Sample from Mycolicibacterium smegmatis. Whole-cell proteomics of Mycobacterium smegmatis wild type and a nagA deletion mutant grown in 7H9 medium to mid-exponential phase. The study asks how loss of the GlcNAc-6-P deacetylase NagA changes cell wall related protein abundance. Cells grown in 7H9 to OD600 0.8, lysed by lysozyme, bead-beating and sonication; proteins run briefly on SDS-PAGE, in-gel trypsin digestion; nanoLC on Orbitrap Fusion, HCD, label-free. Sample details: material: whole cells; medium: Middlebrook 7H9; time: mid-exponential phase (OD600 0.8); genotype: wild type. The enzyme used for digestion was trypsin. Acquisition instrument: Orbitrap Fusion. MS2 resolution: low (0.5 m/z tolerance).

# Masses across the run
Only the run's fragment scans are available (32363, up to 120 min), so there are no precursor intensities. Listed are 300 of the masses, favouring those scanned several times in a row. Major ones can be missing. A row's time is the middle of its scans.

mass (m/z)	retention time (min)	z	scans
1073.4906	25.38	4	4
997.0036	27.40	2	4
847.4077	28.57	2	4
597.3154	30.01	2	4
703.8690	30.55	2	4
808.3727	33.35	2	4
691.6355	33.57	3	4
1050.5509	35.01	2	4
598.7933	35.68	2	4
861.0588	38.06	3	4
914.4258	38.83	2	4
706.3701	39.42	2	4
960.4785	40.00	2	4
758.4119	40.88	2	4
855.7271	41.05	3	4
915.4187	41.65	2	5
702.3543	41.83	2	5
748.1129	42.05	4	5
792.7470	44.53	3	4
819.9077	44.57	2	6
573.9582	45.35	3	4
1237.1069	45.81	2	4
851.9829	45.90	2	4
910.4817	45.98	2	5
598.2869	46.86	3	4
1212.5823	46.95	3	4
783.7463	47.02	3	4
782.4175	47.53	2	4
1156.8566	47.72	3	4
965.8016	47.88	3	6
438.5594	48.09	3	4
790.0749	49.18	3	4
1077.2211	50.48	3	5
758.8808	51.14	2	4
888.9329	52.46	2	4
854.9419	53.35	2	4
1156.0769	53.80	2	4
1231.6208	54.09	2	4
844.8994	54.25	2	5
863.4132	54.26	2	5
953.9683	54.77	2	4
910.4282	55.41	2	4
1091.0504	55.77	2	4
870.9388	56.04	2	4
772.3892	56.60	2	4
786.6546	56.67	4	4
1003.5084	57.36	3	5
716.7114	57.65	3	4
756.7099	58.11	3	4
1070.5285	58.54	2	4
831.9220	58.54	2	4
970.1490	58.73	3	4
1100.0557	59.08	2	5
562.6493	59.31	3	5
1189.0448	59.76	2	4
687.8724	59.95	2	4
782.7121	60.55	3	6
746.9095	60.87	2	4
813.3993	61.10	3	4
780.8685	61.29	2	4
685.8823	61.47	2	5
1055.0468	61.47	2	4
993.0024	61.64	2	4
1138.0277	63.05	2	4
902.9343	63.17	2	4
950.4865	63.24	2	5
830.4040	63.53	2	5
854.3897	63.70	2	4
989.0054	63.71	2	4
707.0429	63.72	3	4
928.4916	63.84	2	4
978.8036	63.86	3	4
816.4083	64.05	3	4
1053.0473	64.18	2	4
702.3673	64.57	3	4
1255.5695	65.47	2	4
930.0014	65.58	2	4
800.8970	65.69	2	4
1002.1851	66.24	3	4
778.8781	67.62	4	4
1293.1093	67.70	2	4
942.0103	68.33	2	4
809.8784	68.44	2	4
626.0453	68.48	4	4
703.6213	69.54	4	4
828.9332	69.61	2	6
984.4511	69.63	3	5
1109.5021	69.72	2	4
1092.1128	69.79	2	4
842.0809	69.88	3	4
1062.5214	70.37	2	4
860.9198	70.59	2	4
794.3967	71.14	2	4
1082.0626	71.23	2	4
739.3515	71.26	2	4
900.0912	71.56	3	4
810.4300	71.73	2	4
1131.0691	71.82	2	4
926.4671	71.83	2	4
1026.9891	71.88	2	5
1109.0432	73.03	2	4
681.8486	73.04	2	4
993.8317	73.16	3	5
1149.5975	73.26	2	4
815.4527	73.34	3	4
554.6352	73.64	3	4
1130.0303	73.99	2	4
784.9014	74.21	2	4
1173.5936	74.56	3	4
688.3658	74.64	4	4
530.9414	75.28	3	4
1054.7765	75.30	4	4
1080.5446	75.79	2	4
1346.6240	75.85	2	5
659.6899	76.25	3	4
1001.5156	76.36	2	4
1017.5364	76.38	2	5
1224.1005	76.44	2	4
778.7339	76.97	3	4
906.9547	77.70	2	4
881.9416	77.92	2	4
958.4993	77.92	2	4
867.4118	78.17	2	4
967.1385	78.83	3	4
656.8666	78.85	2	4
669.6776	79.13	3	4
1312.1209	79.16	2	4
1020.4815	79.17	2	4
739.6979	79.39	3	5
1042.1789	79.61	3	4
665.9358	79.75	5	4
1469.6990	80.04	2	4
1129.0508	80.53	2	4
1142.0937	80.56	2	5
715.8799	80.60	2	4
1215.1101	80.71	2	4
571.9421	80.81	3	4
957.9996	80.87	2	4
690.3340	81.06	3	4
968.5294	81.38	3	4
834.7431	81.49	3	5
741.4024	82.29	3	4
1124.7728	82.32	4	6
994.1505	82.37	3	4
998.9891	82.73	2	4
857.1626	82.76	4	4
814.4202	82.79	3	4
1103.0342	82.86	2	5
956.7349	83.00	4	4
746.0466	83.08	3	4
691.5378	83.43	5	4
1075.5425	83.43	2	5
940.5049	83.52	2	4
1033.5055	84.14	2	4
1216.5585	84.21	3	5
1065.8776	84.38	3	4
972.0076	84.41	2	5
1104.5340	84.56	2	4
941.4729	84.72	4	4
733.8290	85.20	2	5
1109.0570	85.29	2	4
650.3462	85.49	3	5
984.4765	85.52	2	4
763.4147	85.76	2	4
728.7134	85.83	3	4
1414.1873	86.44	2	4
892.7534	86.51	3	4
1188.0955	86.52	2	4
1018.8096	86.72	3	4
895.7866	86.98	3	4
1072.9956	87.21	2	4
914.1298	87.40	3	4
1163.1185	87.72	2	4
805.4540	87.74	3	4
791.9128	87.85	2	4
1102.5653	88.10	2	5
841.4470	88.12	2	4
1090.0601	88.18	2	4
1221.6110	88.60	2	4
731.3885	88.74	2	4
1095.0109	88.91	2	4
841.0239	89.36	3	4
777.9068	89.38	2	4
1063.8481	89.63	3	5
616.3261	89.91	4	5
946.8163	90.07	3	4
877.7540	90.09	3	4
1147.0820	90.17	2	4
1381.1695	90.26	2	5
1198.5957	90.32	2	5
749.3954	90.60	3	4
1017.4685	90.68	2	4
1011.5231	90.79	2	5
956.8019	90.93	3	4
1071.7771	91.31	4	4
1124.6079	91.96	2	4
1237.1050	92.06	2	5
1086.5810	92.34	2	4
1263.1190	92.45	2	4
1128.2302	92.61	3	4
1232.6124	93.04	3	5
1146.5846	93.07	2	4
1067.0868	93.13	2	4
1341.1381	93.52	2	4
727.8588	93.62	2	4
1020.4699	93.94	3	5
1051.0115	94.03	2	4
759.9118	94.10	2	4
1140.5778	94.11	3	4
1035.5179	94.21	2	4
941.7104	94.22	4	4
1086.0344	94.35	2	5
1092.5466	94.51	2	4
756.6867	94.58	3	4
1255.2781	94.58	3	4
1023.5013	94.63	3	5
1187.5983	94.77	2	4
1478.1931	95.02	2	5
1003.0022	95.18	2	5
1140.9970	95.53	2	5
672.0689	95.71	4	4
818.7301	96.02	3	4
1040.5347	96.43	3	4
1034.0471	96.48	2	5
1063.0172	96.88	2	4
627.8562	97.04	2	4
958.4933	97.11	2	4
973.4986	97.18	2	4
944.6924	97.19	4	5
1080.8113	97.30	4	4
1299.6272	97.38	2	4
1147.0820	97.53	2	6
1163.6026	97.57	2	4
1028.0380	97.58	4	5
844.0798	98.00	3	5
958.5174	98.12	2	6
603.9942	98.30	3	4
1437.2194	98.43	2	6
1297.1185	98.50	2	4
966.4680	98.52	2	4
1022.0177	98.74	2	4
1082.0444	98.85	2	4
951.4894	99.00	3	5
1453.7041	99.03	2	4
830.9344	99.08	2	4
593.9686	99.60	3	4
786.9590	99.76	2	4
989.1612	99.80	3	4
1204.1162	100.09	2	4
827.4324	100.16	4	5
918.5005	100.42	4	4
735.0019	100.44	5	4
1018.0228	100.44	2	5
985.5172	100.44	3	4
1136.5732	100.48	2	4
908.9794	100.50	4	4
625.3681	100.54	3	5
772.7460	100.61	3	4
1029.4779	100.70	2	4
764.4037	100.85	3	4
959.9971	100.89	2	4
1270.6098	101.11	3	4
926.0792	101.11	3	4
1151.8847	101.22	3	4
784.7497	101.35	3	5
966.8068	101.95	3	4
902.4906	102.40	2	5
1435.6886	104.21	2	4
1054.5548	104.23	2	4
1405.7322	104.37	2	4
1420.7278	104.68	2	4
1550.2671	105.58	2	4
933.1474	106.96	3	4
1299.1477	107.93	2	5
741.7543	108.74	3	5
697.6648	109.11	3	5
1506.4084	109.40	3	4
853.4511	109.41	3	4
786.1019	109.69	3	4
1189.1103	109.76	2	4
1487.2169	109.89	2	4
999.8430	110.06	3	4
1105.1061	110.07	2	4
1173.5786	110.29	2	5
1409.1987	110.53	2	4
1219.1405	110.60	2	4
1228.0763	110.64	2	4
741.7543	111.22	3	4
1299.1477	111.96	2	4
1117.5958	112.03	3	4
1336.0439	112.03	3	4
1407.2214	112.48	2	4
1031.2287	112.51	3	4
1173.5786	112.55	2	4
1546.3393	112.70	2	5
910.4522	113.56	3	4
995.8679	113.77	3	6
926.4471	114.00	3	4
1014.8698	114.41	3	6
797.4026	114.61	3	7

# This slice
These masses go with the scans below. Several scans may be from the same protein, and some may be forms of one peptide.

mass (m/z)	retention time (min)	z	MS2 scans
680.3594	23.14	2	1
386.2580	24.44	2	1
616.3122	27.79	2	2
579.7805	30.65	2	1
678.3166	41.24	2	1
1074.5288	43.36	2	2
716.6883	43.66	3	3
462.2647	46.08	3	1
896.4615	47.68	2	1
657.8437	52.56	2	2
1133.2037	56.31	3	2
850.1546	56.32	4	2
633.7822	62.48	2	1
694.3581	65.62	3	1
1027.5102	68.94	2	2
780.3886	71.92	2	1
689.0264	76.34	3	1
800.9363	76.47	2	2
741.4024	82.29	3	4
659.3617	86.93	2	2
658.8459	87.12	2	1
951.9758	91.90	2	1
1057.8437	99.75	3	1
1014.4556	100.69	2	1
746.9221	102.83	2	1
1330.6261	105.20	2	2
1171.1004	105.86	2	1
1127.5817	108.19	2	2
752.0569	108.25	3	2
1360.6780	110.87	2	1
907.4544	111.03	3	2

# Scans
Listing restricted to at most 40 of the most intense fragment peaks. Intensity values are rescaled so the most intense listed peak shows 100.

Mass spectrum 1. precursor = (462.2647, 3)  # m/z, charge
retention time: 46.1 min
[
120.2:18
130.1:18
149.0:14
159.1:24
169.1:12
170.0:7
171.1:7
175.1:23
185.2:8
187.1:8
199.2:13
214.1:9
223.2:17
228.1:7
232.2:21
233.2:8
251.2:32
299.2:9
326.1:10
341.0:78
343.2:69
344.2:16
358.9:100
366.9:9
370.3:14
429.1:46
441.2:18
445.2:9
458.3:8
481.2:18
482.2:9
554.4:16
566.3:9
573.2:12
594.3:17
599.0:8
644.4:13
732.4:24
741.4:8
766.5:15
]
Ions assigned: 732.4 = y(8); 214.1 = b(3); 441.2 = b(5); 554.4 = b(6); 130.1 = y(1)-NH3; 299.2 = a(4); 366.9 = y(8)^2 or b(8)-H2O^2
Top hit: AAALNIVPTSTGAAK
Certainty: uncertain, 40%
Next best: nothing close
From: Glyceraldehyde-3-phosphate dehydrogenase (gapA, A0QWW2), if the peptide is right

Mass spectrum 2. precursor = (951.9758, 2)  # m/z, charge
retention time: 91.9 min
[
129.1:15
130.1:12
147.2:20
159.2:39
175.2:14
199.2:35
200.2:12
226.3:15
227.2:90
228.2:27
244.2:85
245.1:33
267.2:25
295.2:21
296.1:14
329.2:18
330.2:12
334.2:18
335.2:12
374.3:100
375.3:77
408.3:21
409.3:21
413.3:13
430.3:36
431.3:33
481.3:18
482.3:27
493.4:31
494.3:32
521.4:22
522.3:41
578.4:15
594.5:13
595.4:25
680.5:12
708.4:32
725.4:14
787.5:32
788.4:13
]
Ions assigned: 175.2 = y(1); 787.5 = y(7)
Top hit: LTLPFTDDNVPSDAELR
Certainty: uncertain, 60%
Next best: nothing close
From: Bacterial proteasome activator (bpa, A0R5Z0), if the peptide is right

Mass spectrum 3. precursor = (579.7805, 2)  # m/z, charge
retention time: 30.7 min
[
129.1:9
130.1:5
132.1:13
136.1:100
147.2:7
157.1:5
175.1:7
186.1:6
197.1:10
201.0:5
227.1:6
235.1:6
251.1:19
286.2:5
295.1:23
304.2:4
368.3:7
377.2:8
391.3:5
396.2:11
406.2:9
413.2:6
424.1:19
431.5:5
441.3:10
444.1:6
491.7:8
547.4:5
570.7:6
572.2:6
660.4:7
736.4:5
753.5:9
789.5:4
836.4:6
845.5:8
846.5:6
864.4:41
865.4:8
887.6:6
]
Ions assigned: 132.1 = y(1); 295.1 = y(2); 186.1 = b(3); 424.1 = b(5); 736.4 = b(9); 864.4 = b(10); 396.2 = a(5); 836.4 = a(10); 406.2 = b(5)-H2O or y(3)-NH3; 570.7 = parent-H2O^2; 136.1 = Imm-Y; 865.4 = b(10) iso1
Top hit: GGATHPGTGQYL
Certainty: probable, 90%
Next best: nothing close
From: Bacterial proteasome activator (bpa, A0R5Z0)

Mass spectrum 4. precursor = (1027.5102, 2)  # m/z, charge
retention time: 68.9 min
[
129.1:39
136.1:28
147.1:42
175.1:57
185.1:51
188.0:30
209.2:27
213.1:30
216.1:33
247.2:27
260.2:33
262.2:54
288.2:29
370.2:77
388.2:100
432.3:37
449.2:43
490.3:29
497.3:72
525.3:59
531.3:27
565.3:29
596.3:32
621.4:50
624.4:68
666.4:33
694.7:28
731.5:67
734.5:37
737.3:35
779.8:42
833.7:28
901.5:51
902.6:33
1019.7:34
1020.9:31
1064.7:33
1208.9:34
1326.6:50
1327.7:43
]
Ions assigned: 147.1 = y(1); 260.2 = y(2); 565.3 = y(5); 666.4 = y(6); 388.2 = b(3); 525.3 = b(4); 624.4 = b(5); 737.3 = b(6); 621.4 = b(10)^2; 694.7 = b(11)^2; 129.1 = y(1)-H2O; 370.2 = b(3)-H2O; 497.3 = a(4); 596.3 = a(5); 136.1 = Imm-Y
Top hit: SYHHVLFNQDFTSFALK
Certainty: secure, 99%
Next best: nothing close
From: Extracellular solute-binding protein, family protein 5, putative (MSMEG_0643, A0QQ65)

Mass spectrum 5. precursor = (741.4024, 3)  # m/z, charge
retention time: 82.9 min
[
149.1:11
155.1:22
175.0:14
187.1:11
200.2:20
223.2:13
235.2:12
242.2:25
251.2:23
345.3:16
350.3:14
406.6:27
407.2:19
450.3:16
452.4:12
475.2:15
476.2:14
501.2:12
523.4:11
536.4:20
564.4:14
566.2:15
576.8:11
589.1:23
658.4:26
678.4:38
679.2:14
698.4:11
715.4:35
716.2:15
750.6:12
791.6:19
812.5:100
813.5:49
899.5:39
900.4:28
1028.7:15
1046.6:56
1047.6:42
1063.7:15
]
Ions assigned: 175.0 = y(1); 345.3 = y(3); 658.4 = y(6); 715.4 = y(7); 812.5 = y(8); 899.5 = y(9); 450.3 = y(9)^2; 1046.6 = y(10); 251.2 = b(2); 350.3 = b(3); 564.4 = b(5); 678.4 = b(7); 791.6 = b(8); 1063.7 = b(11); 589.1 = b(12)^2; 698.4 = y(7)-NH3; 523.4 = b(11)-H2O^2; 223.2 = a(2); 536.4 = a(5); 716.2 = y(7) iso1; 813.5 = y(8) iso1; 900.4 = y(9) iso1; 1047.6 = y(10) iso1
Top hit: HLVTIGGIGTNIFSPGPSEGIR
Certainty: secure, 99%
Next best: nothing close
From: Alpha/beta-fold C-C bond hydrolase (MSMEI_2827, I7G7R3)

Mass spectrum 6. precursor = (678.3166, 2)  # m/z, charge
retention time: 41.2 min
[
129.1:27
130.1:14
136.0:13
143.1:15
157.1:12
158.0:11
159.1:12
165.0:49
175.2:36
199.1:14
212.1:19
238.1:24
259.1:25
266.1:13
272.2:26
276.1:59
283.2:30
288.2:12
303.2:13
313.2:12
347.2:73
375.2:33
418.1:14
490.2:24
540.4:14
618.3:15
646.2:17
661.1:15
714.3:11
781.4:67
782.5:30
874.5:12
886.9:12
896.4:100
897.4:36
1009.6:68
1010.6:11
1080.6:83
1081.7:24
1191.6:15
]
Ions assigned: 175.2 = y(1); 288.2 = y(2); 375.2 = y(3); 490.2 = y(4); 618.3 = y(5); 781.4 = y(6); 896.4 = y(7); 1009.6 = y(8); 1080.6 = y(9); 276.1 = b(2); 347.2 = b(3); 157.1 = y(1)-H2O; 1191.6 = y(10)-NH3; 259.1 = b(2)-NH3; 136.0 = Imm-Y; 782.5 = y(6) iso1; 897.4 = y(7) iso1; 1010.6 = y(8) iso1; 1081.7 = y(9) iso1
Top hit: M(ox)QAIDYQDSLR
Certainty: secure, 99%
Next best: nothing close
From: Alpha/beta-fold C-C bond hydrolase (MSMEI_2827, I7G7R3)

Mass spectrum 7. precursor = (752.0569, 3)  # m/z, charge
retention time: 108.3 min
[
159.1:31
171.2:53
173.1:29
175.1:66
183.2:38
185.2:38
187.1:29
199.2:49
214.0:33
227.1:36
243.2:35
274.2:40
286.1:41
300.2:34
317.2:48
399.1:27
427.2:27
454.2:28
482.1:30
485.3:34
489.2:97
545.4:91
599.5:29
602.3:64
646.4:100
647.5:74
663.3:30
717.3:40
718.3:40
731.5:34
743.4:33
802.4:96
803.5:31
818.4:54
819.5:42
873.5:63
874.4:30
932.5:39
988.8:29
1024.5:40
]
Ions assigned: 175.1 = y(1); 317.2 = y(3); 159.1 = y(3)^2; 489.2 = y(5); 602.3 = y(6); 731.5 = y(7); 802.4 = y(8); 873.5 = y(9); 199.2 = b(2); 599.5 = b(12)^2; 171.2 = a(2); 803.5 = y(8) iso1; 874.4 = y(9) iso1
Top hit: VVIGDILDDEGAALAAELGDAAR
Certainty: probable, 90%
Next best: nothing close
From: 3-alpha-(Or 20-beta)-hydroxysteroid dehydrogenase (MSMEG_3515, A0QY31)

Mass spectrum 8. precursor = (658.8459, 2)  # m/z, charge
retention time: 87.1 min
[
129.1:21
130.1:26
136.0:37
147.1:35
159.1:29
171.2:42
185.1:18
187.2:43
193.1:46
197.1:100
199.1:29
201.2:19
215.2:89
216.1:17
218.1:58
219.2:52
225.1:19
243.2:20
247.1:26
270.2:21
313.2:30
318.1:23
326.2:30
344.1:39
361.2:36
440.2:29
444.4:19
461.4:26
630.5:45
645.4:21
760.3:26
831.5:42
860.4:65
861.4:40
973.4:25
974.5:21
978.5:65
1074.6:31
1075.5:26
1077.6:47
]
Ions assigned: 361.2 = y(2); 630.5 = y(5); 860.4 = y(7); 973.4 = y(8); 1074.6 = y(9); 243.2 = b(2); 344.1 = b(3); 225.1 = b(2)-H2O; 326.2 = b(3)-H2O; 440.2 = b(4)-NH3; 215.2 = a(2); 159.1 = Imm-W; 861.4 = y(7) iso1; 1075.5 = y(9) iso1
Top hit: ELTLDDAVVWR
Certainty: secure, 99%
Next best: nothing close
From: UPF0225 protein MSMEI_1880 (MSMEI_1880, I7FZ41)

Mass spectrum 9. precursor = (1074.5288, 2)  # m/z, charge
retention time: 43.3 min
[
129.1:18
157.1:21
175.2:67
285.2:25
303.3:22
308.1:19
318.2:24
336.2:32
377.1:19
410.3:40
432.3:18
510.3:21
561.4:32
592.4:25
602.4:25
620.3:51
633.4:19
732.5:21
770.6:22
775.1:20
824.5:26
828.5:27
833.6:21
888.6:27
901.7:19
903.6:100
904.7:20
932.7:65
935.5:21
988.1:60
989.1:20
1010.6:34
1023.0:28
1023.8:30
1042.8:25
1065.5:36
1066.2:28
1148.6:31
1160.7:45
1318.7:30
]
Ions assigned: 175.2 = y(1); 303.3 = y(3); 432.3 = y(4); 561.4 = y(5); 935.5 = y(8); 1148.6 = y(10); 1318.7 = y(12); 833.6 = y(15)^2; 932.7 = y(17)^2; 157.1 = b(2); 285.2 = b(3); 620.3 = b(6); 901.7 = b(9); 824.5 = y(15)-H2O^2; 602.4 = b(6)-H2O; 129.1 = a(2); 592.4 = a(6); 1065.5 = parent-H2O^2
Top hit: GVQPTHPIAVVNC(cam)VDEEGAR
Certainty: secure, 99%
Next best: nothing close
From: N-carbamoyl-L-amino acid hydrolase (MSMEG_1180, A0QRN4)

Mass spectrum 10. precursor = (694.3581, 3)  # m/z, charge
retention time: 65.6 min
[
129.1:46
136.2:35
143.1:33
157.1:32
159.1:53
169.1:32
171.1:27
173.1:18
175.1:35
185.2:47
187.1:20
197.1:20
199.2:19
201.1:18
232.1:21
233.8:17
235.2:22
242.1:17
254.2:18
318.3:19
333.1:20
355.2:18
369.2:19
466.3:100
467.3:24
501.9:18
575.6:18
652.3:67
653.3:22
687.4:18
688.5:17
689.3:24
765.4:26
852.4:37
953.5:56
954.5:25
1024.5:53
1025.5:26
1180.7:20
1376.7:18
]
Ions assigned: 175.1 = y(1); 232.1 = y(2); 369.2 = y(3); 185.2 = y(3)^2; 466.3 = y(4); 233.8 = y(4)^2; 652.3 = y(5); 765.4 = y(6); 852.4 = y(7); 953.5 = y(8); 1024.5 = y(9); 1180.7 = y(11); 1376.7 = y(13); 689.3 = y(13)^2; 171.1 = b(2); 187.1 = b(4)^2; 157.1 = y(1)-H2O; 254.2 = b(3)-H2O; 355.2 = b(4)-H2O; 687.4 = b(7)-H2O; 143.1 = a(2); 159.1 = Imm-W; 467.3 = y(4) iso1; 653.3 = y(5) iso1; 954.5 = y(8) iso1; 1025.5 = y(9) iso1
Top hit: GLTTM(ox)NAPVGVATSIWPHGR
Certainty: secure, 99%
Next best: nothing close
From: N-carbamoyl-L-amino acid hydrolase (MSMEG_1180, A0QRN4)

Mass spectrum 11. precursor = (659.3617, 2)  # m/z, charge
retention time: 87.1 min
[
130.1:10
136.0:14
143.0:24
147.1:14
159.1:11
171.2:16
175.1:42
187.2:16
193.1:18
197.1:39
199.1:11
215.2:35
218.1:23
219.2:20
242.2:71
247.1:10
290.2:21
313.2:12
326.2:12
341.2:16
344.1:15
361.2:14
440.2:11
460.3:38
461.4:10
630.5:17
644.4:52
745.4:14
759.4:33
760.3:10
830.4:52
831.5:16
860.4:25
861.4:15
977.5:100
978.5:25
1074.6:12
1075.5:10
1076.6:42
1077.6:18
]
Ions assigned: 175.1 = y(1); 290.2 = y(2); 460.3 = y(4); 644.4 = y(6); 759.4 = y(7); 830.4 = y(8); 977.5 = y(9); 1076.6 = y(10); 143.0 = b(2); 242.2 = b(3); 341.2 = b(4); 745.4 = b(8); 313.2 = a(4); 461.4 = y(4) iso1; 760.3 = y(7) iso1; 831.5 = y(8) iso1; 978.5 = y(9) iso1; 1077.6 = y(10) iso1
Top hit: AAVVFADALGLDR
Certainty: secure, 99%
Next best: nothing close
From: Alpha/beta-fold C-C bond hydrolase (MSMEI_2827, I7G7R3)

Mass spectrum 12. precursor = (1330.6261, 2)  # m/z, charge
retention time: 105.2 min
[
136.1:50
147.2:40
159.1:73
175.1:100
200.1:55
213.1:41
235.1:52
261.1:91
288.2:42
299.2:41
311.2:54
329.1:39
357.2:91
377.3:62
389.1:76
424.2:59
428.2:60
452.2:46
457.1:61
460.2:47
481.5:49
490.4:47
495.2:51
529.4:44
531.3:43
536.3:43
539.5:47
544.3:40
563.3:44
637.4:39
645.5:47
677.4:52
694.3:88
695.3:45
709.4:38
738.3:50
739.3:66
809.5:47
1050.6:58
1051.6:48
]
Ions assigned: 175.1 = y(1); 377.3 = y(3); 490.4 = y(4); 637.4 = y(5); 738.3 = y(6); 809.5 = y(7); 1050.6 = y(9); 235.1 = b(2); 495.2 = b(4); 694.3 = b(6); 136.1 = Imm-Y; 159.1 = Imm-W; 695.3 = b(6) iso1; 1051.6 = y(9) iso1
Top hit: AYMEQAVWAPYGNEQLATFLSDR
Certainty: probable, 90%
Next best: nothing close
From: Extracellular solute-binding protein, family protein 5, putative (MSMEG_0643, A0QQ65)

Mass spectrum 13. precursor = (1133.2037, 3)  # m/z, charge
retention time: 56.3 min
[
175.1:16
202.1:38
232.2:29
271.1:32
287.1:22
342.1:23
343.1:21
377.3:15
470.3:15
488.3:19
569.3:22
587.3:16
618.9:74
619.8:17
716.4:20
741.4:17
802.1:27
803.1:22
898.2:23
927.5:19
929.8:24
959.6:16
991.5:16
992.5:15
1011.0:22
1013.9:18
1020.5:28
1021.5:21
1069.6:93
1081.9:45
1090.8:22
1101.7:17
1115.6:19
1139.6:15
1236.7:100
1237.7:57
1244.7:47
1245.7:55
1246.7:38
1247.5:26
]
Ions assigned: 741.4 = y(6); 927.5 = y(8); 1139.6 = y(10); 1236.7 = y(11); 618.9 = y(11)^2; 202.1 = b(2); 488.3 = b(5); 587.3 = b(6); 1081.9 = b(19)^2; 271.1 = b(3)-H2O; 342.1 = b(4)-H2O; 470.3 = b(5)-H2O; 569.3 = b(6)-H2O; 1237.7 = y(11) iso1
Top hit: SNSAQVTDIEQNKTDFMHDPPDADRLPEVK
Certainty: probable, 90%
Next best: nothing close
From: Extracellular solute-binding protein, family protein 5, putative (MSMEG_0643, A0QQ65)

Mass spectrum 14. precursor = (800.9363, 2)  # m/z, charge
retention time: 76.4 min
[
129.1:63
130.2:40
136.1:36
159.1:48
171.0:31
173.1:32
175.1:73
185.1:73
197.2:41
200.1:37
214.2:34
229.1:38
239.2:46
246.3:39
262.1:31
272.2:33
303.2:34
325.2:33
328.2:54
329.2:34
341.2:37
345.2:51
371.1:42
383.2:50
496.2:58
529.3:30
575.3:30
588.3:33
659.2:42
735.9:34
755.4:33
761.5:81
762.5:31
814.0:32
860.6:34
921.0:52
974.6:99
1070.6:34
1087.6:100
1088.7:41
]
Ions assigned: 175.1 = y(1); 345.2 = y(3); 761.5 = y(7); 860.6 = y(8); 974.6 = y(9); 1087.6 = y(10); 200.1 = b(3); 383.2 = b(6)-H2O; 496.2 = b(7)-H2O; 762.5 = y(7) iso1; 1088.7 = y(10) iso1
Top hit: AAGGGSIINVSSIEGLR
Certainty: probable, 90%
Next best: nothing close
From: 3-alpha-(Or 20-beta)-hydroxysteroid dehydrogenase (MSMEG_3515, A0QY31)

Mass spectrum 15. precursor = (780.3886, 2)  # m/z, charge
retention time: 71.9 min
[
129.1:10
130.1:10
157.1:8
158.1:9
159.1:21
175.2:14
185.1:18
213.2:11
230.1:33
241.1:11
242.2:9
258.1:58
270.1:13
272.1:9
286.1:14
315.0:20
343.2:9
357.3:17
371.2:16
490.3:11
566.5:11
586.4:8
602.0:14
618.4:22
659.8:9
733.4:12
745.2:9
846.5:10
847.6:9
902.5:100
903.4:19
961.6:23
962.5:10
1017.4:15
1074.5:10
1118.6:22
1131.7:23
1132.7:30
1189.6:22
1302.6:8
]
Ions assigned: 175.2 = y(1); 902.5 = y(8); 1017.4 = y(9); 1118.6 = y(10); 1189.6 = y(11); 1302.6 = y(12); 258.1 = b(2); 371.2 = b(3); 157.1 = y(1)-H2O; 158.1 = y(1)-NH3; 586.4 = y(11)-H2O^2; 241.1 = b(2)-NH3; 230.1 = a(2); 343.2 = a(3); 903.4 = y(8) iso1
Top hit: WALATDPETLESAR
Certainty: probable, 90%
Next best: nothing close
From: Alpha/beta-fold C-C bond hydrolase (MSMEI_2827, I7G7R3)

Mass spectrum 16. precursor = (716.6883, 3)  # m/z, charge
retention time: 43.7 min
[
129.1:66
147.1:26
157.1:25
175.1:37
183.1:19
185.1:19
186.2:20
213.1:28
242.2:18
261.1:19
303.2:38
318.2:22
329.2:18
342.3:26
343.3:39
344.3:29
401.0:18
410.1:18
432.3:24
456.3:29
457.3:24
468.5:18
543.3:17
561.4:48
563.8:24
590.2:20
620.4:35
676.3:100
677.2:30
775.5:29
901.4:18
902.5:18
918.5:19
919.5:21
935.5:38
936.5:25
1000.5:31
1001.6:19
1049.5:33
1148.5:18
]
Same neutral mass as scan 9, at another charge and at about the same time. Recurring here: that scan's b(6), y(1), y(3), y(4), y(5), y(8) and y(10).
Ions assigned: 175.1 = y(1); 303.2 = y(3); 432.3 = y(4); 561.4 = y(5); 676.3 = y(6); 775.5 = y(7); 935.5 = y(8); 468.5 = y(8)^2; 1049.5 = y(9); 1148.5 = y(10); 242.2 = b(5)^2; 620.4 = b(6); 1000.5 = b(10); 543.3 = y(5)-H2O; 918.5 = y(8)-NH3; 129.1 = a(2); 157.1 = b(2) or y(1)-H2O; 677.2 = y(6) iso1; 936.5 = y(8) iso1; 1001.6 = b(10) iso1
Top hit: GVQPTHPIAVVNC(cam)VDEEGAR
Certainty: secure, 99%
Next best: nothing close
From: N-carbamoyl-L-amino acid hydrolase (MSMEG_1180, A0QRN4)

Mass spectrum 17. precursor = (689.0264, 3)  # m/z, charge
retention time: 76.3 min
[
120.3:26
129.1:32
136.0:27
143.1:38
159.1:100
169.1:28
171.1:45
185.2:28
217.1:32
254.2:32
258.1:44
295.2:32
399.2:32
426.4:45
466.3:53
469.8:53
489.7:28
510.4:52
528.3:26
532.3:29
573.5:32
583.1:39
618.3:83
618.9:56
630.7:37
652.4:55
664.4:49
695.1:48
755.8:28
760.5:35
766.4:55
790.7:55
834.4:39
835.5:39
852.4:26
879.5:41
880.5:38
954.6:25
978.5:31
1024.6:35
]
Compared with scan 10, the neutral mass is about 16.00 Da lighter. The peaks in common include that scan's b(2), y(3)^2, y(4), y(5), y(7) and y(9).
Ions assigned: 185.2 = y(3)^2; 466.3 = y(4); 652.4 = y(5); 852.4 = y(7); 1024.6 = y(9); 171.1 = b(2); 618.3 = b(6); 254.2 = b(3)-H2O; 143.1 = a(2); 159.1 = Imm-W
Top hit: GLTTMNAPVGVATSIWPHGR
Certainty: probable, 90%
Next best: nothing close
From: N-carbamoyl-L-amino acid hydrolase (MSMEG_1180, A0QRN4)

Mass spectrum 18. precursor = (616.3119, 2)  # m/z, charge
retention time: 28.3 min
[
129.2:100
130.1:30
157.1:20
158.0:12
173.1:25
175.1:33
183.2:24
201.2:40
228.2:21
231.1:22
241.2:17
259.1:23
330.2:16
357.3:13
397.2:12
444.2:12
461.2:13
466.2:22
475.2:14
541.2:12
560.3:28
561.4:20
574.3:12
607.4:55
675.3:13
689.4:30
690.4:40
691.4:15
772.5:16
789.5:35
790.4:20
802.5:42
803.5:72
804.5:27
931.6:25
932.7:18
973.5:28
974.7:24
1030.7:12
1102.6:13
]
Ions assigned: 475.2 = y(4); 574.3 = y(5); 675.3 = y(6); 789.5 = y(7); 973.5 = y(9); 1102.6 = y(10); 259.1 = b(2); 330.2 = b(3); 129.2 = y(1)-H2O; 201.2 = y(2)-NH3; 241.2 = b(2)-H2O; 231.1 = a(2); 607.4 = parent-H2O^2; 790.4 = y(7) iso1
Top hit: EEAINTVEQAK
Certainty: secure, 99%
Next best: nothing close
From: IF2 family translation initiation factor (MSMEI_1908, I7FA18)

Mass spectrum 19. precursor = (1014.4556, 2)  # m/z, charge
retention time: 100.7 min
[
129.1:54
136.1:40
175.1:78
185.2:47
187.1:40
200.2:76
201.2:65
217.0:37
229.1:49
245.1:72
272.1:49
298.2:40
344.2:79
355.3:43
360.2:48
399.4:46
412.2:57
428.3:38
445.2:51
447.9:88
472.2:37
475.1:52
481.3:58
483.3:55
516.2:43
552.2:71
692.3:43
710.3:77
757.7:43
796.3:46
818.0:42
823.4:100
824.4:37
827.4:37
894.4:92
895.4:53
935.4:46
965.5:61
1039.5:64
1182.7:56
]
Ions assigned: 481.3 = b(4); 552.2 = b(5); 710.3 = b(7); 823.4 = b(8); 894.4 = b(9); 965.5 = b(10); 129.1 = y(2)-H2O; 692.3 = b(7)-H2O; 824.4 = b(8) iso1; 895.4 = b(9) iso1
Top hit: HDDLASALAATDLDEDDLAG
Certainty: probable, 90%
Next best: nothing close
From: SnoaL-like domain-containing protein (MSMEG_0683, A0QQA3)

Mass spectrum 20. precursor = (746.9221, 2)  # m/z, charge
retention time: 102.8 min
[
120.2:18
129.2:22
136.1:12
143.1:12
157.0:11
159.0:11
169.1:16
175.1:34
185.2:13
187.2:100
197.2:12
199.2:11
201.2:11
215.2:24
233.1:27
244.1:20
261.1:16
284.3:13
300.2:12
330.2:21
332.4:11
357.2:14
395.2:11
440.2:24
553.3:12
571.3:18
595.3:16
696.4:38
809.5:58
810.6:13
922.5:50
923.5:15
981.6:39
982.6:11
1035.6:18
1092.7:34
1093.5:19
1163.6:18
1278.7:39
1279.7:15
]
Ions assigned: 175.1 = y(1); 395.2 = y(3); 595.3 = y(5); 696.4 = y(6); 809.5 = y(7); 922.5 = y(8); 1035.6 = y(9); 1092.7 = y(10); 1163.6 = y(11); 1278.7 = y(12); 215.2 = b(2); 330.2 = b(3); 571.3 = b(6); 197.2 = b(2)-H2O; 440.2 = b(5)-H2O; 553.3 = b(6)-H2O; 187.2 = a(2); 136.1 = Imm-Y; 810.6 = y(7) iso1; 923.5 = y(8) iso1; 1093.5 = y(10) iso1; 1279.7 = y(12) iso1
Top hit: TLDAGLLLTSIGYR
Certainty: secure, 99%
Next best: nothing close
From: ferredoxin--NADP(+) reductase (fprB, I7GEM3)

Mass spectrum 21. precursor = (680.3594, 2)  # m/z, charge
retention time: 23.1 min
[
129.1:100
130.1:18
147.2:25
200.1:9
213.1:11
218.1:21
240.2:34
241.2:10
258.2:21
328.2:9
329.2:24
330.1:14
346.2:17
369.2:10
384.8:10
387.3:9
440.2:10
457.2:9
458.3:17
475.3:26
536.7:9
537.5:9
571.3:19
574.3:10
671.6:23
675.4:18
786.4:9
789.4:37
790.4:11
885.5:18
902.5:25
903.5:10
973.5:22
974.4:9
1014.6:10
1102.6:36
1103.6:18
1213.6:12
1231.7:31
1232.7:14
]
Against scan 18, the neutral mass is about 128.10 Da heavier. Recurring here: scan 18's y(4), y(5), y(6), y(7), y(9) and y(10). Moved by the same mass: that scan's b(2) to 387.3 (b(3) here), b(3) to 458.3 (b(4) here).
Ions assigned: 147.2 = y(1); 218.1 = y(2); 346.2 = y(3); 475.3 = y(4); 574.3 = y(5); 675.4 = y(6); 789.4 = y(7); 902.5 = y(8); 973.5 = y(9); 1102.6 = y(10); 1231.7 = y(11); 258.2 = b(2); 387.3 = b(3); 458.3 = b(4); 571.3 = b(5); 786.4 = b(7); 885.5 = b(8); 1014.6 = b(9); 1213.6 = b(11); 129.1 = y(1)-H2O; 200.1 = y(2)-H2O; 328.2 = y(3)-H2O; 457.2 = y(4)-H2O; 240.2 = b(2)-H2O; 369.2 = b(3)-H2O; 440.2 = b(4)-H2O; 329.2 = y(3)-NH3 or y(6)-H2O^2; 671.6 = parent-H2O^2; 790.4 = y(7) iso1; 903.5 = y(8) iso1; 974.4 = y(9) iso1; 1103.6 = y(10) iso1; 1232.7 = y(11) iso1
Top hit: KEEAINTVEQAK
Certainty: secure, 99%
Next best: nothing close
From: IF2 family translation initiation factor (MSMEI_1908, I7FA18)

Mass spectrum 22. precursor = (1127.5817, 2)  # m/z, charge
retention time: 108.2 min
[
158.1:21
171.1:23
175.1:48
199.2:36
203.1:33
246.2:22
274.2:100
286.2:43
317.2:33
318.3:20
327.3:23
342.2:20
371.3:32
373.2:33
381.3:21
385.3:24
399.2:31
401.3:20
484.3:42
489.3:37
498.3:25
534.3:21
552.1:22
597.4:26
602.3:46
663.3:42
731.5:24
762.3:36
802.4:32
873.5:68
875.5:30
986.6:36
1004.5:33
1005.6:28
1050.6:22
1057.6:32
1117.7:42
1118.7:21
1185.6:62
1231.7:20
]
The same neutral mass as scan 7, in a different charge state and at about the same time. The peaks in common include scan 7's b(2), y(1), y(3), y(5), y(6), y(7), y(8) and y(9).
Ions assigned: 175.1 = y(1); 246.2 = y(2); 317.2 = y(3); 489.3 = y(5); 602.3 = y(6); 731.5 = y(7); 802.4 = y(8); 873.5 = y(9); 986.6 = y(10); 1057.6 = y(11); 1185.6 = y(13); 199.2 = b(2); 484.3 = b(5); 597.4 = b(6); 158.1 = y(1)-NH3; 171.1 = a(2)
Top hit: VVIGDILDDEGAALAAELGDAAR
Certainty: secure, 99%
Next best: nothing close
From: 3-alpha-(Or 20-beta)-hydroxysteroid dehydrogenase (MSMEG_3515, A0QY31)

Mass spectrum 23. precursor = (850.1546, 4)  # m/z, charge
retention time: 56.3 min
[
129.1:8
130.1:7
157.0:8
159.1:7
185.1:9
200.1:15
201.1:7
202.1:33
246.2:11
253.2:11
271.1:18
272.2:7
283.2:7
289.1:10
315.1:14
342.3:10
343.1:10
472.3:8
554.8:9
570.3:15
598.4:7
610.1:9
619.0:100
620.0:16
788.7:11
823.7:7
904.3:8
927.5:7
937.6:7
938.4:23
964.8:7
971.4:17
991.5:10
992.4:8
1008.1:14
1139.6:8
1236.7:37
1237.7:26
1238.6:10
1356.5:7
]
Same neutral mass as scan 13, in a different charge state and at about the same time. Shared peaks include scan 13's b(2), y(8), y(10), y(11) and y(11)^2.
Ions assigned: 246.2 = y(2); 472.3 = y(4); 927.5 = y(8); 1139.6 = y(10); 1236.7 = y(11); 619.0 = y(11)^2; 904.3 = y(23)^3; 202.1 = b(2); 289.1 = b(3); 129.1 = y(1)-H2O; 185.1 = b(2)-NH3; 271.1 = b(3)-H2O; 342.3 = b(4)-H2O; 343.1 = b(4)-NH3; 570.3 = b(6)-NH3 or y(10)^2; 1237.7 = y(11) iso1
Top hit: SNSAQVTDIEQNKTDFMHDPPDADRLPEVK
Certainty: probable, 90%
Next best: nothing close
From: Extracellular solute-binding protein, family protein 5, putative (MSMEG_0643, A0QQ65)

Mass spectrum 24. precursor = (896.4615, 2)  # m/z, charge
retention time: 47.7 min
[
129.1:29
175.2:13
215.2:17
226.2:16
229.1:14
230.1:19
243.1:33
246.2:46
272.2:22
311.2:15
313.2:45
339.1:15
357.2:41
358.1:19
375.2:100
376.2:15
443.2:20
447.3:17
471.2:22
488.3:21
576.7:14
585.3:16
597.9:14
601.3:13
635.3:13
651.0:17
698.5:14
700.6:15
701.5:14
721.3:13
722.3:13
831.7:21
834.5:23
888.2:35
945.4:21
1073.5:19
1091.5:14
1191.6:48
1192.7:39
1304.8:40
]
Ions assigned: 721.3 = y(6); 834.5 = y(7); 1191.6 = y(10); 1304.8 = y(11); 246.2 = b(2); 375.2 = b(3); 488.3 = b(4); 601.3 = b(5); 129.1 = y(1)-H2O; 945.4 = y(8)-NH3; 1073.5 = y(9)-NH3; 700.6 = y(12)-H2O^2; 229.1 = b(2)-NH3; 357.2 = b(3)-H2O; 471.2 = b(4)-NH3; 1192.7 = y(10) iso1
Top hit: MNELLTQQLTDETKK
Certainty: secure, 99%
Next best: nothing close
From: Extracellular solute-binding protein, family protein 5, putative (MSMEG_0643, A0QQ65)

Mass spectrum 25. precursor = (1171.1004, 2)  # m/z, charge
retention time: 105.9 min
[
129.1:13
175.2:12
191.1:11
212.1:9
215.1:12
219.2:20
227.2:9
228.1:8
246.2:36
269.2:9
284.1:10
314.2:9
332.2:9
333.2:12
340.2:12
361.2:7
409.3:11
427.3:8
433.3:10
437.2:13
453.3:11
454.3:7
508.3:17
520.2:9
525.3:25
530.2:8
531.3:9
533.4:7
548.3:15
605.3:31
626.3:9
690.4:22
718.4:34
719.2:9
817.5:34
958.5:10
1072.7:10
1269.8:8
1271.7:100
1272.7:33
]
Ions assigned: 175.2 = y(1); 246.2 = y(2); 361.2 = y(3); 958.5 = y(8); 1271.7 = y(11); 219.2 = b(2); 332.2 = b(3); 433.3 = b(4); 530.2 = b(5); 314.2 = b(3)-H2O; 626.3 = b(6)-H2O; 191.1 = a(2); 1272.7 = y(11) iso1
Top hit: AFITPNGANAIPSEINAWLDAR
Certainty: probable, 90%
Next best: nothing close
From: N-carbamoyl-L-amino acid hydrolase (MSMEG_1180, A0QRN4)

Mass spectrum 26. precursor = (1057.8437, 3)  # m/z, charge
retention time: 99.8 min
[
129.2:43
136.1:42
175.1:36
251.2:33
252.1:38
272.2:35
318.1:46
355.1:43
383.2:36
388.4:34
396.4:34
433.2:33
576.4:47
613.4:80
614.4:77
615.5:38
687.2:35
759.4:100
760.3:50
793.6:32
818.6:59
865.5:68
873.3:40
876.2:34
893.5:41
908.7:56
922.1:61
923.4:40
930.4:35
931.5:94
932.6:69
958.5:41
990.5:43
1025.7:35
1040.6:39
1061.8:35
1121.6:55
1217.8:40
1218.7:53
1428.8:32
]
Ions assigned: 759.4 = y(7); 251.2 = b(2); 818.6 = b(7); 931.5 = b(8); 129.2 = y(1)-H2O; 136.1 = Imm-Y; 760.3 = y(7) iso1; 932.6 = b(8) iso1
Top hit: LHPTQQILPPGMPGYEEFTLYPGPDMDK
Certainty: uncertain, 60%
Next best: nothing close
From: Extracellular solute-binding protein, family protein 5, putative (MSMEG_0643, A0QQ65), if the peptide is right

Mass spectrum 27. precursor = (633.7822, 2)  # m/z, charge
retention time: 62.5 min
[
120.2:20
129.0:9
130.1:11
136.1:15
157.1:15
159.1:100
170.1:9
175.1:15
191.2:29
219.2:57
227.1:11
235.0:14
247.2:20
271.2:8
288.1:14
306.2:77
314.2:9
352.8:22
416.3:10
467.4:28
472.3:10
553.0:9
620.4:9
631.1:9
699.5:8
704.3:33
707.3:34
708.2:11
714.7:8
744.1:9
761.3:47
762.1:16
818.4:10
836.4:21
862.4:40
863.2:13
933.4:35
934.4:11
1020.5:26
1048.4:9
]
Ions assigned: 175.1 = y(1); 306.2 = y(2); 704.3 = y(6); 352.8 = y(6)^2; 761.3 = y(7); 862.4 = y(8); 1048.4 = y(9); 219.2 = b(2); 157.1 = y(1)-H2O; 288.1 = y(2)-H2O; 191.2 = a(2); 933.4 = a(9); 159.1 = Imm-W; 762.1 = y(7) iso1
Top hit: FAWTGPDADMR
Certainty: secure, 99%
Next best: nothing close
From: N-carbamoyl-L-amino acid hydrolase (MSMEG_1180, A0QRN4)

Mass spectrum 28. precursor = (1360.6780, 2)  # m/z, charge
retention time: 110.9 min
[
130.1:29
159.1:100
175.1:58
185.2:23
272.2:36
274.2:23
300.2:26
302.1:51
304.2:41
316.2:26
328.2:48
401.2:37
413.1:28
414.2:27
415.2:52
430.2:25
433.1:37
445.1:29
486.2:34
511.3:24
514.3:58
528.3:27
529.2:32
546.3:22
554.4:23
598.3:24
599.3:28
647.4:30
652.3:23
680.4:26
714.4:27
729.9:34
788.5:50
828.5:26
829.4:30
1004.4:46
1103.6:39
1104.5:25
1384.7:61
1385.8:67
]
Ions assigned: 175.1 = y(1); 304.2 = y(2); 433.1 = y(3); 546.3 = y(4); 788.5 = y(6); 1004.4 = y(8); 1103.6 = y(9); 1384.7 = y(12); 328.2 = b(3); 514.3 = b(4); 828.5 = b(7); 415.2 = y(3)-H2O; 528.3 = y(4)-H2O; 529.2 = y(4)-NH3; 185.2 = a(2); 300.2 = a(3); 486.2 = a(4); 599.3 = a(5); 159.1 = Imm-W; 1104.5 = y(9) iso1
Top hit: LVDWLNSMVYDPALVTDELIEER
Certainty: secure, 99%
Next best: nothing close
From: Alpha/beta-fold C-C bond hydrolase (MSMEI_2827, I7G7R3)

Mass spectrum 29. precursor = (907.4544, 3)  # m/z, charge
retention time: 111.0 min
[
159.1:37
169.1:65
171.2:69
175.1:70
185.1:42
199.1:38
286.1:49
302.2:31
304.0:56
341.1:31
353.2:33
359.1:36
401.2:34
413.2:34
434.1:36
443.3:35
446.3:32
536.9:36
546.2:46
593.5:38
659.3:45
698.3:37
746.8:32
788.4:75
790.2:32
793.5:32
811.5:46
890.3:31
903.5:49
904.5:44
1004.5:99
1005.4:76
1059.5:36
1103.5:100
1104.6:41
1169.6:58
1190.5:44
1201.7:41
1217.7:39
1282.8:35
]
Same neutral mass as scan 28, at another charge and at about the same time. Recurring here: scan 28's y(1), y(2), y(4), y(6), y(8) and y(9).
Ions assigned: 175.1 = y(1); 304.0 = y(2); 546.2 = y(4); 659.3 = y(5); 788.4 = y(6); 903.5 = y(7); 1004.5 = y(8); 1103.5 = y(9); 185.1 = a(2); 159.1 = Imm-W; 1005.4 = y(8) iso1; 1104.6 = y(9) iso1
Top hit: LVDWLNSMVYDPALVTDELIEER
Certainty: probable, 90%
Next best: nothing close
From: Alpha/beta-fold C-C bond hydrolase (MSMEI_2827, I7G7R3)

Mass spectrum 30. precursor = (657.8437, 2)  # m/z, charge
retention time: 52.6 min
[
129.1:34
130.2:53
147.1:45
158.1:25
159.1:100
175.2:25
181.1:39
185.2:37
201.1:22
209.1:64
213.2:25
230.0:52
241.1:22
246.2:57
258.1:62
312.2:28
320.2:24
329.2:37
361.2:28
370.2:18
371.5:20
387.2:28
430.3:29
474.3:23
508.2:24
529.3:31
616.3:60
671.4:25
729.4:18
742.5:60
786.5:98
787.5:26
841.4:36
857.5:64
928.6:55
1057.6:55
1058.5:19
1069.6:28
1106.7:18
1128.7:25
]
Ions assigned: 175.2 = y(1); 329.2 = y(3); 430.3 = y(4); 616.3 = y(6); 729.4 = y(7); 786.5 = y(8); 857.5 = y(9); 928.6 = y(10); 1057.6 = y(11); 1128.7 = y(12); 258.1 = b(2); 387.2 = b(3); 158.1 = y(1)-NH3; 312.2 = y(3)-NH3; 241.1 = b(2)-NH3; 370.2 = b(3)-NH3; 230.0 = a(2); 671.4 = a(7); 529.3 = y(5) or b(5); 787.5 = y(8) iso1; 1058.5 = y(11) iso1
Top hit: WAEAAGISVTPGR
Certainty: secure, 99%
Next best: nothing close
From: SnoaL-like domain-containing protein (MSMEG_0683, A0QQA3)

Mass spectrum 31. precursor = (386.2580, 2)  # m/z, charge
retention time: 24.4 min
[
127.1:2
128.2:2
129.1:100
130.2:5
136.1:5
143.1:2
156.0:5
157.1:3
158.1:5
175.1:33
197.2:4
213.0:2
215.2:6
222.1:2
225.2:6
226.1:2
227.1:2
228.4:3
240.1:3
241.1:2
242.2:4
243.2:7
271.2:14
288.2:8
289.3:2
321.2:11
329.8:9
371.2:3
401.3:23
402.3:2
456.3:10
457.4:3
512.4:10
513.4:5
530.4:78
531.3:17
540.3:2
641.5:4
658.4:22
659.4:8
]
Ions assigned: 530.4 = y(5); 658.4 = y(6); 329.8 = y(6)^2; 242.2 = b(2); 129.1 = y(1)-H2O; 271.2 = y(3)-H2O; 512.4 = y(5)-H2O; 641.5 = y(6)-NH3; 225.2 = b(2)-NH3; 531.3 = y(5) iso1; 659.4 = y(6) iso1
Top hit: IQKLAAK
Certainty: outside chance, 35%
Next best: QIKLAAK (outside chance, 25%); IVSALLR (outside chance, 20%)

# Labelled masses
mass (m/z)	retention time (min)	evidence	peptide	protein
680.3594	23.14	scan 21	KEEAINTVEQAK	IF2 family translation initiation factor (I7FA18)
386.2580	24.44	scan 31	IQKLAAK (only a guess)	-
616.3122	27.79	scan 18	EEAINTVEQAK	IF2 family translation initiation factor (I7FA18)
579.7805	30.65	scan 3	GGATHPGTGQYL	bpa
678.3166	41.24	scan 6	M(ox)QAIDYQDSLR	Alpha/beta-fold C-C bond hydrolase (I7G7R3)
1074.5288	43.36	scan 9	GVQPTHPIAVVNC(cam)VDEEGAR	N-carbamoyl-L-amino acid hydrolase (A0QRN4)
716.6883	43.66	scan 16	GVQPTHPIAVVNC(cam)VDEEGAR	N-carbamoyl-L-amino acid hydrolase (A0QRN4)
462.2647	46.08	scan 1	AAALNIVPTSTGAAK (only a guess)	gapA, if the peptide is right
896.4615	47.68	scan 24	MNELLTQQLTDETKK	Extracellular solute-binding protein, family protein 5, putative (A0QQ65)
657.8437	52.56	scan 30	WAEAAGISVTPGR	SnoaL-like domain-containing protein (A0QQA3)
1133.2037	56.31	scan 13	SNSAQVTDIEQNKTDFMHDPPDADRLPEVK	Extracellular solute-binding protein, family protein 5, putative (A0QQ65)
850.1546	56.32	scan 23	SNSAQVTDIEQNKTDFMHDPPDADRLPEVK	Extracellular solute-binding protein, family protein 5, putative (A0QQ65)
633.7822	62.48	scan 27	FAWTGPDADMR	N-carbamoyl-L-amino acid hydrolase (A0QRN4)
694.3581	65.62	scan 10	GLTTM(ox)NAPVGVATSIWPHGR	N-carbamoyl-L-amino acid hydrolase (A0QRN4)
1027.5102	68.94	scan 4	SYHHVLFNQDFTSFALK	Extracellular solute-binding protein, family protein 5, putative (A0QQ65)
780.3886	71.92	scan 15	WALATDPETLESAR	Alpha/beta-fold C-C bond hydrolase (I7G7R3)
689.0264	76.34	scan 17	GLTTMNAPVGVATSIWPHGR	N-carbamoyl-L-amino acid hydrolase (A0QRN4)
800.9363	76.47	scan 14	AAGGGSIINVSSIEGLR	3-alpha-(Or 20-beta)-hydroxysteroid dehydrogenase (A0QY31)
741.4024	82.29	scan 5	HLVTIGGIGTNIFSPGPSEGIR	Alpha/beta-fold C-C bond hydrolase (I7G7R3)
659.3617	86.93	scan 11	AAVVFADALGLDR	Alpha/beta-fold C-C bond hydrolase (I7G7R3)
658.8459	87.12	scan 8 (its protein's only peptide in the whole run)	ELTLDDAVVWR	UPF0225 protein MSMEI_1880 (I7FZ41) (rests on one peptide)
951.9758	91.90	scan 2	LTLPFTDDNVPSDAELR (uncertain)	bpa, if the peptide is right
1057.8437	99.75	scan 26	LHPTQQILPPGMPGYEEFTLYPGPDMDK (uncertain)	Extracellular solute-binding protein, family protein 5, putative (A0QQ65), if the peptide is right
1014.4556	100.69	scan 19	HDDLASALAATDLDEDDLAG	SnoaL-like domain-containing protein (A0QQA3)
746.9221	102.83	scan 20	TLDAGLLLTSIGYR	fprB
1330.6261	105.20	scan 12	AYMEQAVWAPYGNEQLATFLSDR	Extracellular solute-binding protein, family protein 5, putative (A0QQ65)
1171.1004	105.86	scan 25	AFITPNGANAIPSEINAWLDAR	N-carbamoyl-L-amino acid hydrolase (A0QRN4)
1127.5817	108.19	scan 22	VVIGDILDDEGAALAAELGDAAR	3-alpha-(Or 20-beta)-hydroxysteroid dehydrogenase (A0QY31)
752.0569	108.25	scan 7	VVIGDILDDEGAALAAELGDAAR	3-alpha-(Or 20-beta)-hydroxysteroid dehydrogenase (A0QY31)
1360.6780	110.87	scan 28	LVDWLNSMVYDPALVTDELIEER	Alpha/beta-fold C-C bond hydrolase (I7G7R3)
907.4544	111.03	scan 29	LVDWLNSMVYDPALVTDELIEER	Alpha/beta-fold C-C bond hydrolase (I7G7R3)

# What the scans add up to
- Scans 4, 12, 13, 23 and 24: 4 peptides of Extracellular solute-binding protein, family protein 5, putative (MSMEG_0643, A0QQ65). These scans cover residues 264-293, 485-499, 507-529 and 535-551 of its 551 residues. Scan 26 may belong here too.
- Scans 5, 6, 11, 15, 28 and 29: 5 peptides of Alpha/beta-fold C-C bond hydrolase (MSMEI_2827, I7G7R3). These scans cover residues 13-23, 97-109, 135-156 and 170-206 of its 298 residues.
- Scans 7, 14 and 22: 2 peptides of 3-alpha-(Or 20-beta)-hydroxysteroid dehydrogenase (MSMEG_3515, A0QY31). These scans cover residues 33-55 and 128-144 of its 245 residues.
- Scans 9, 10, 16, 17, 25 and 27: 4 peptides of N-carbamoyl-L-amino acid hydrolase (MSMEG_1180, A0QRN4). These scans cover residues 30-40, 109-128, 196-215 and 265-286 of its 404 residues.
- Scans 18 and 21: 2 peptides of IF2 family translation initiation factor (MSMEI_1908, I7FA18). These scans cover residues 169-180 of its 220 residues.
- Scans 19 and 30: 2 peptides of SnoaL-like domain-containing protein (MSMEG_0683, A0QQA3). These scans cover residues 50-62 and 103-122 of its 122 residues.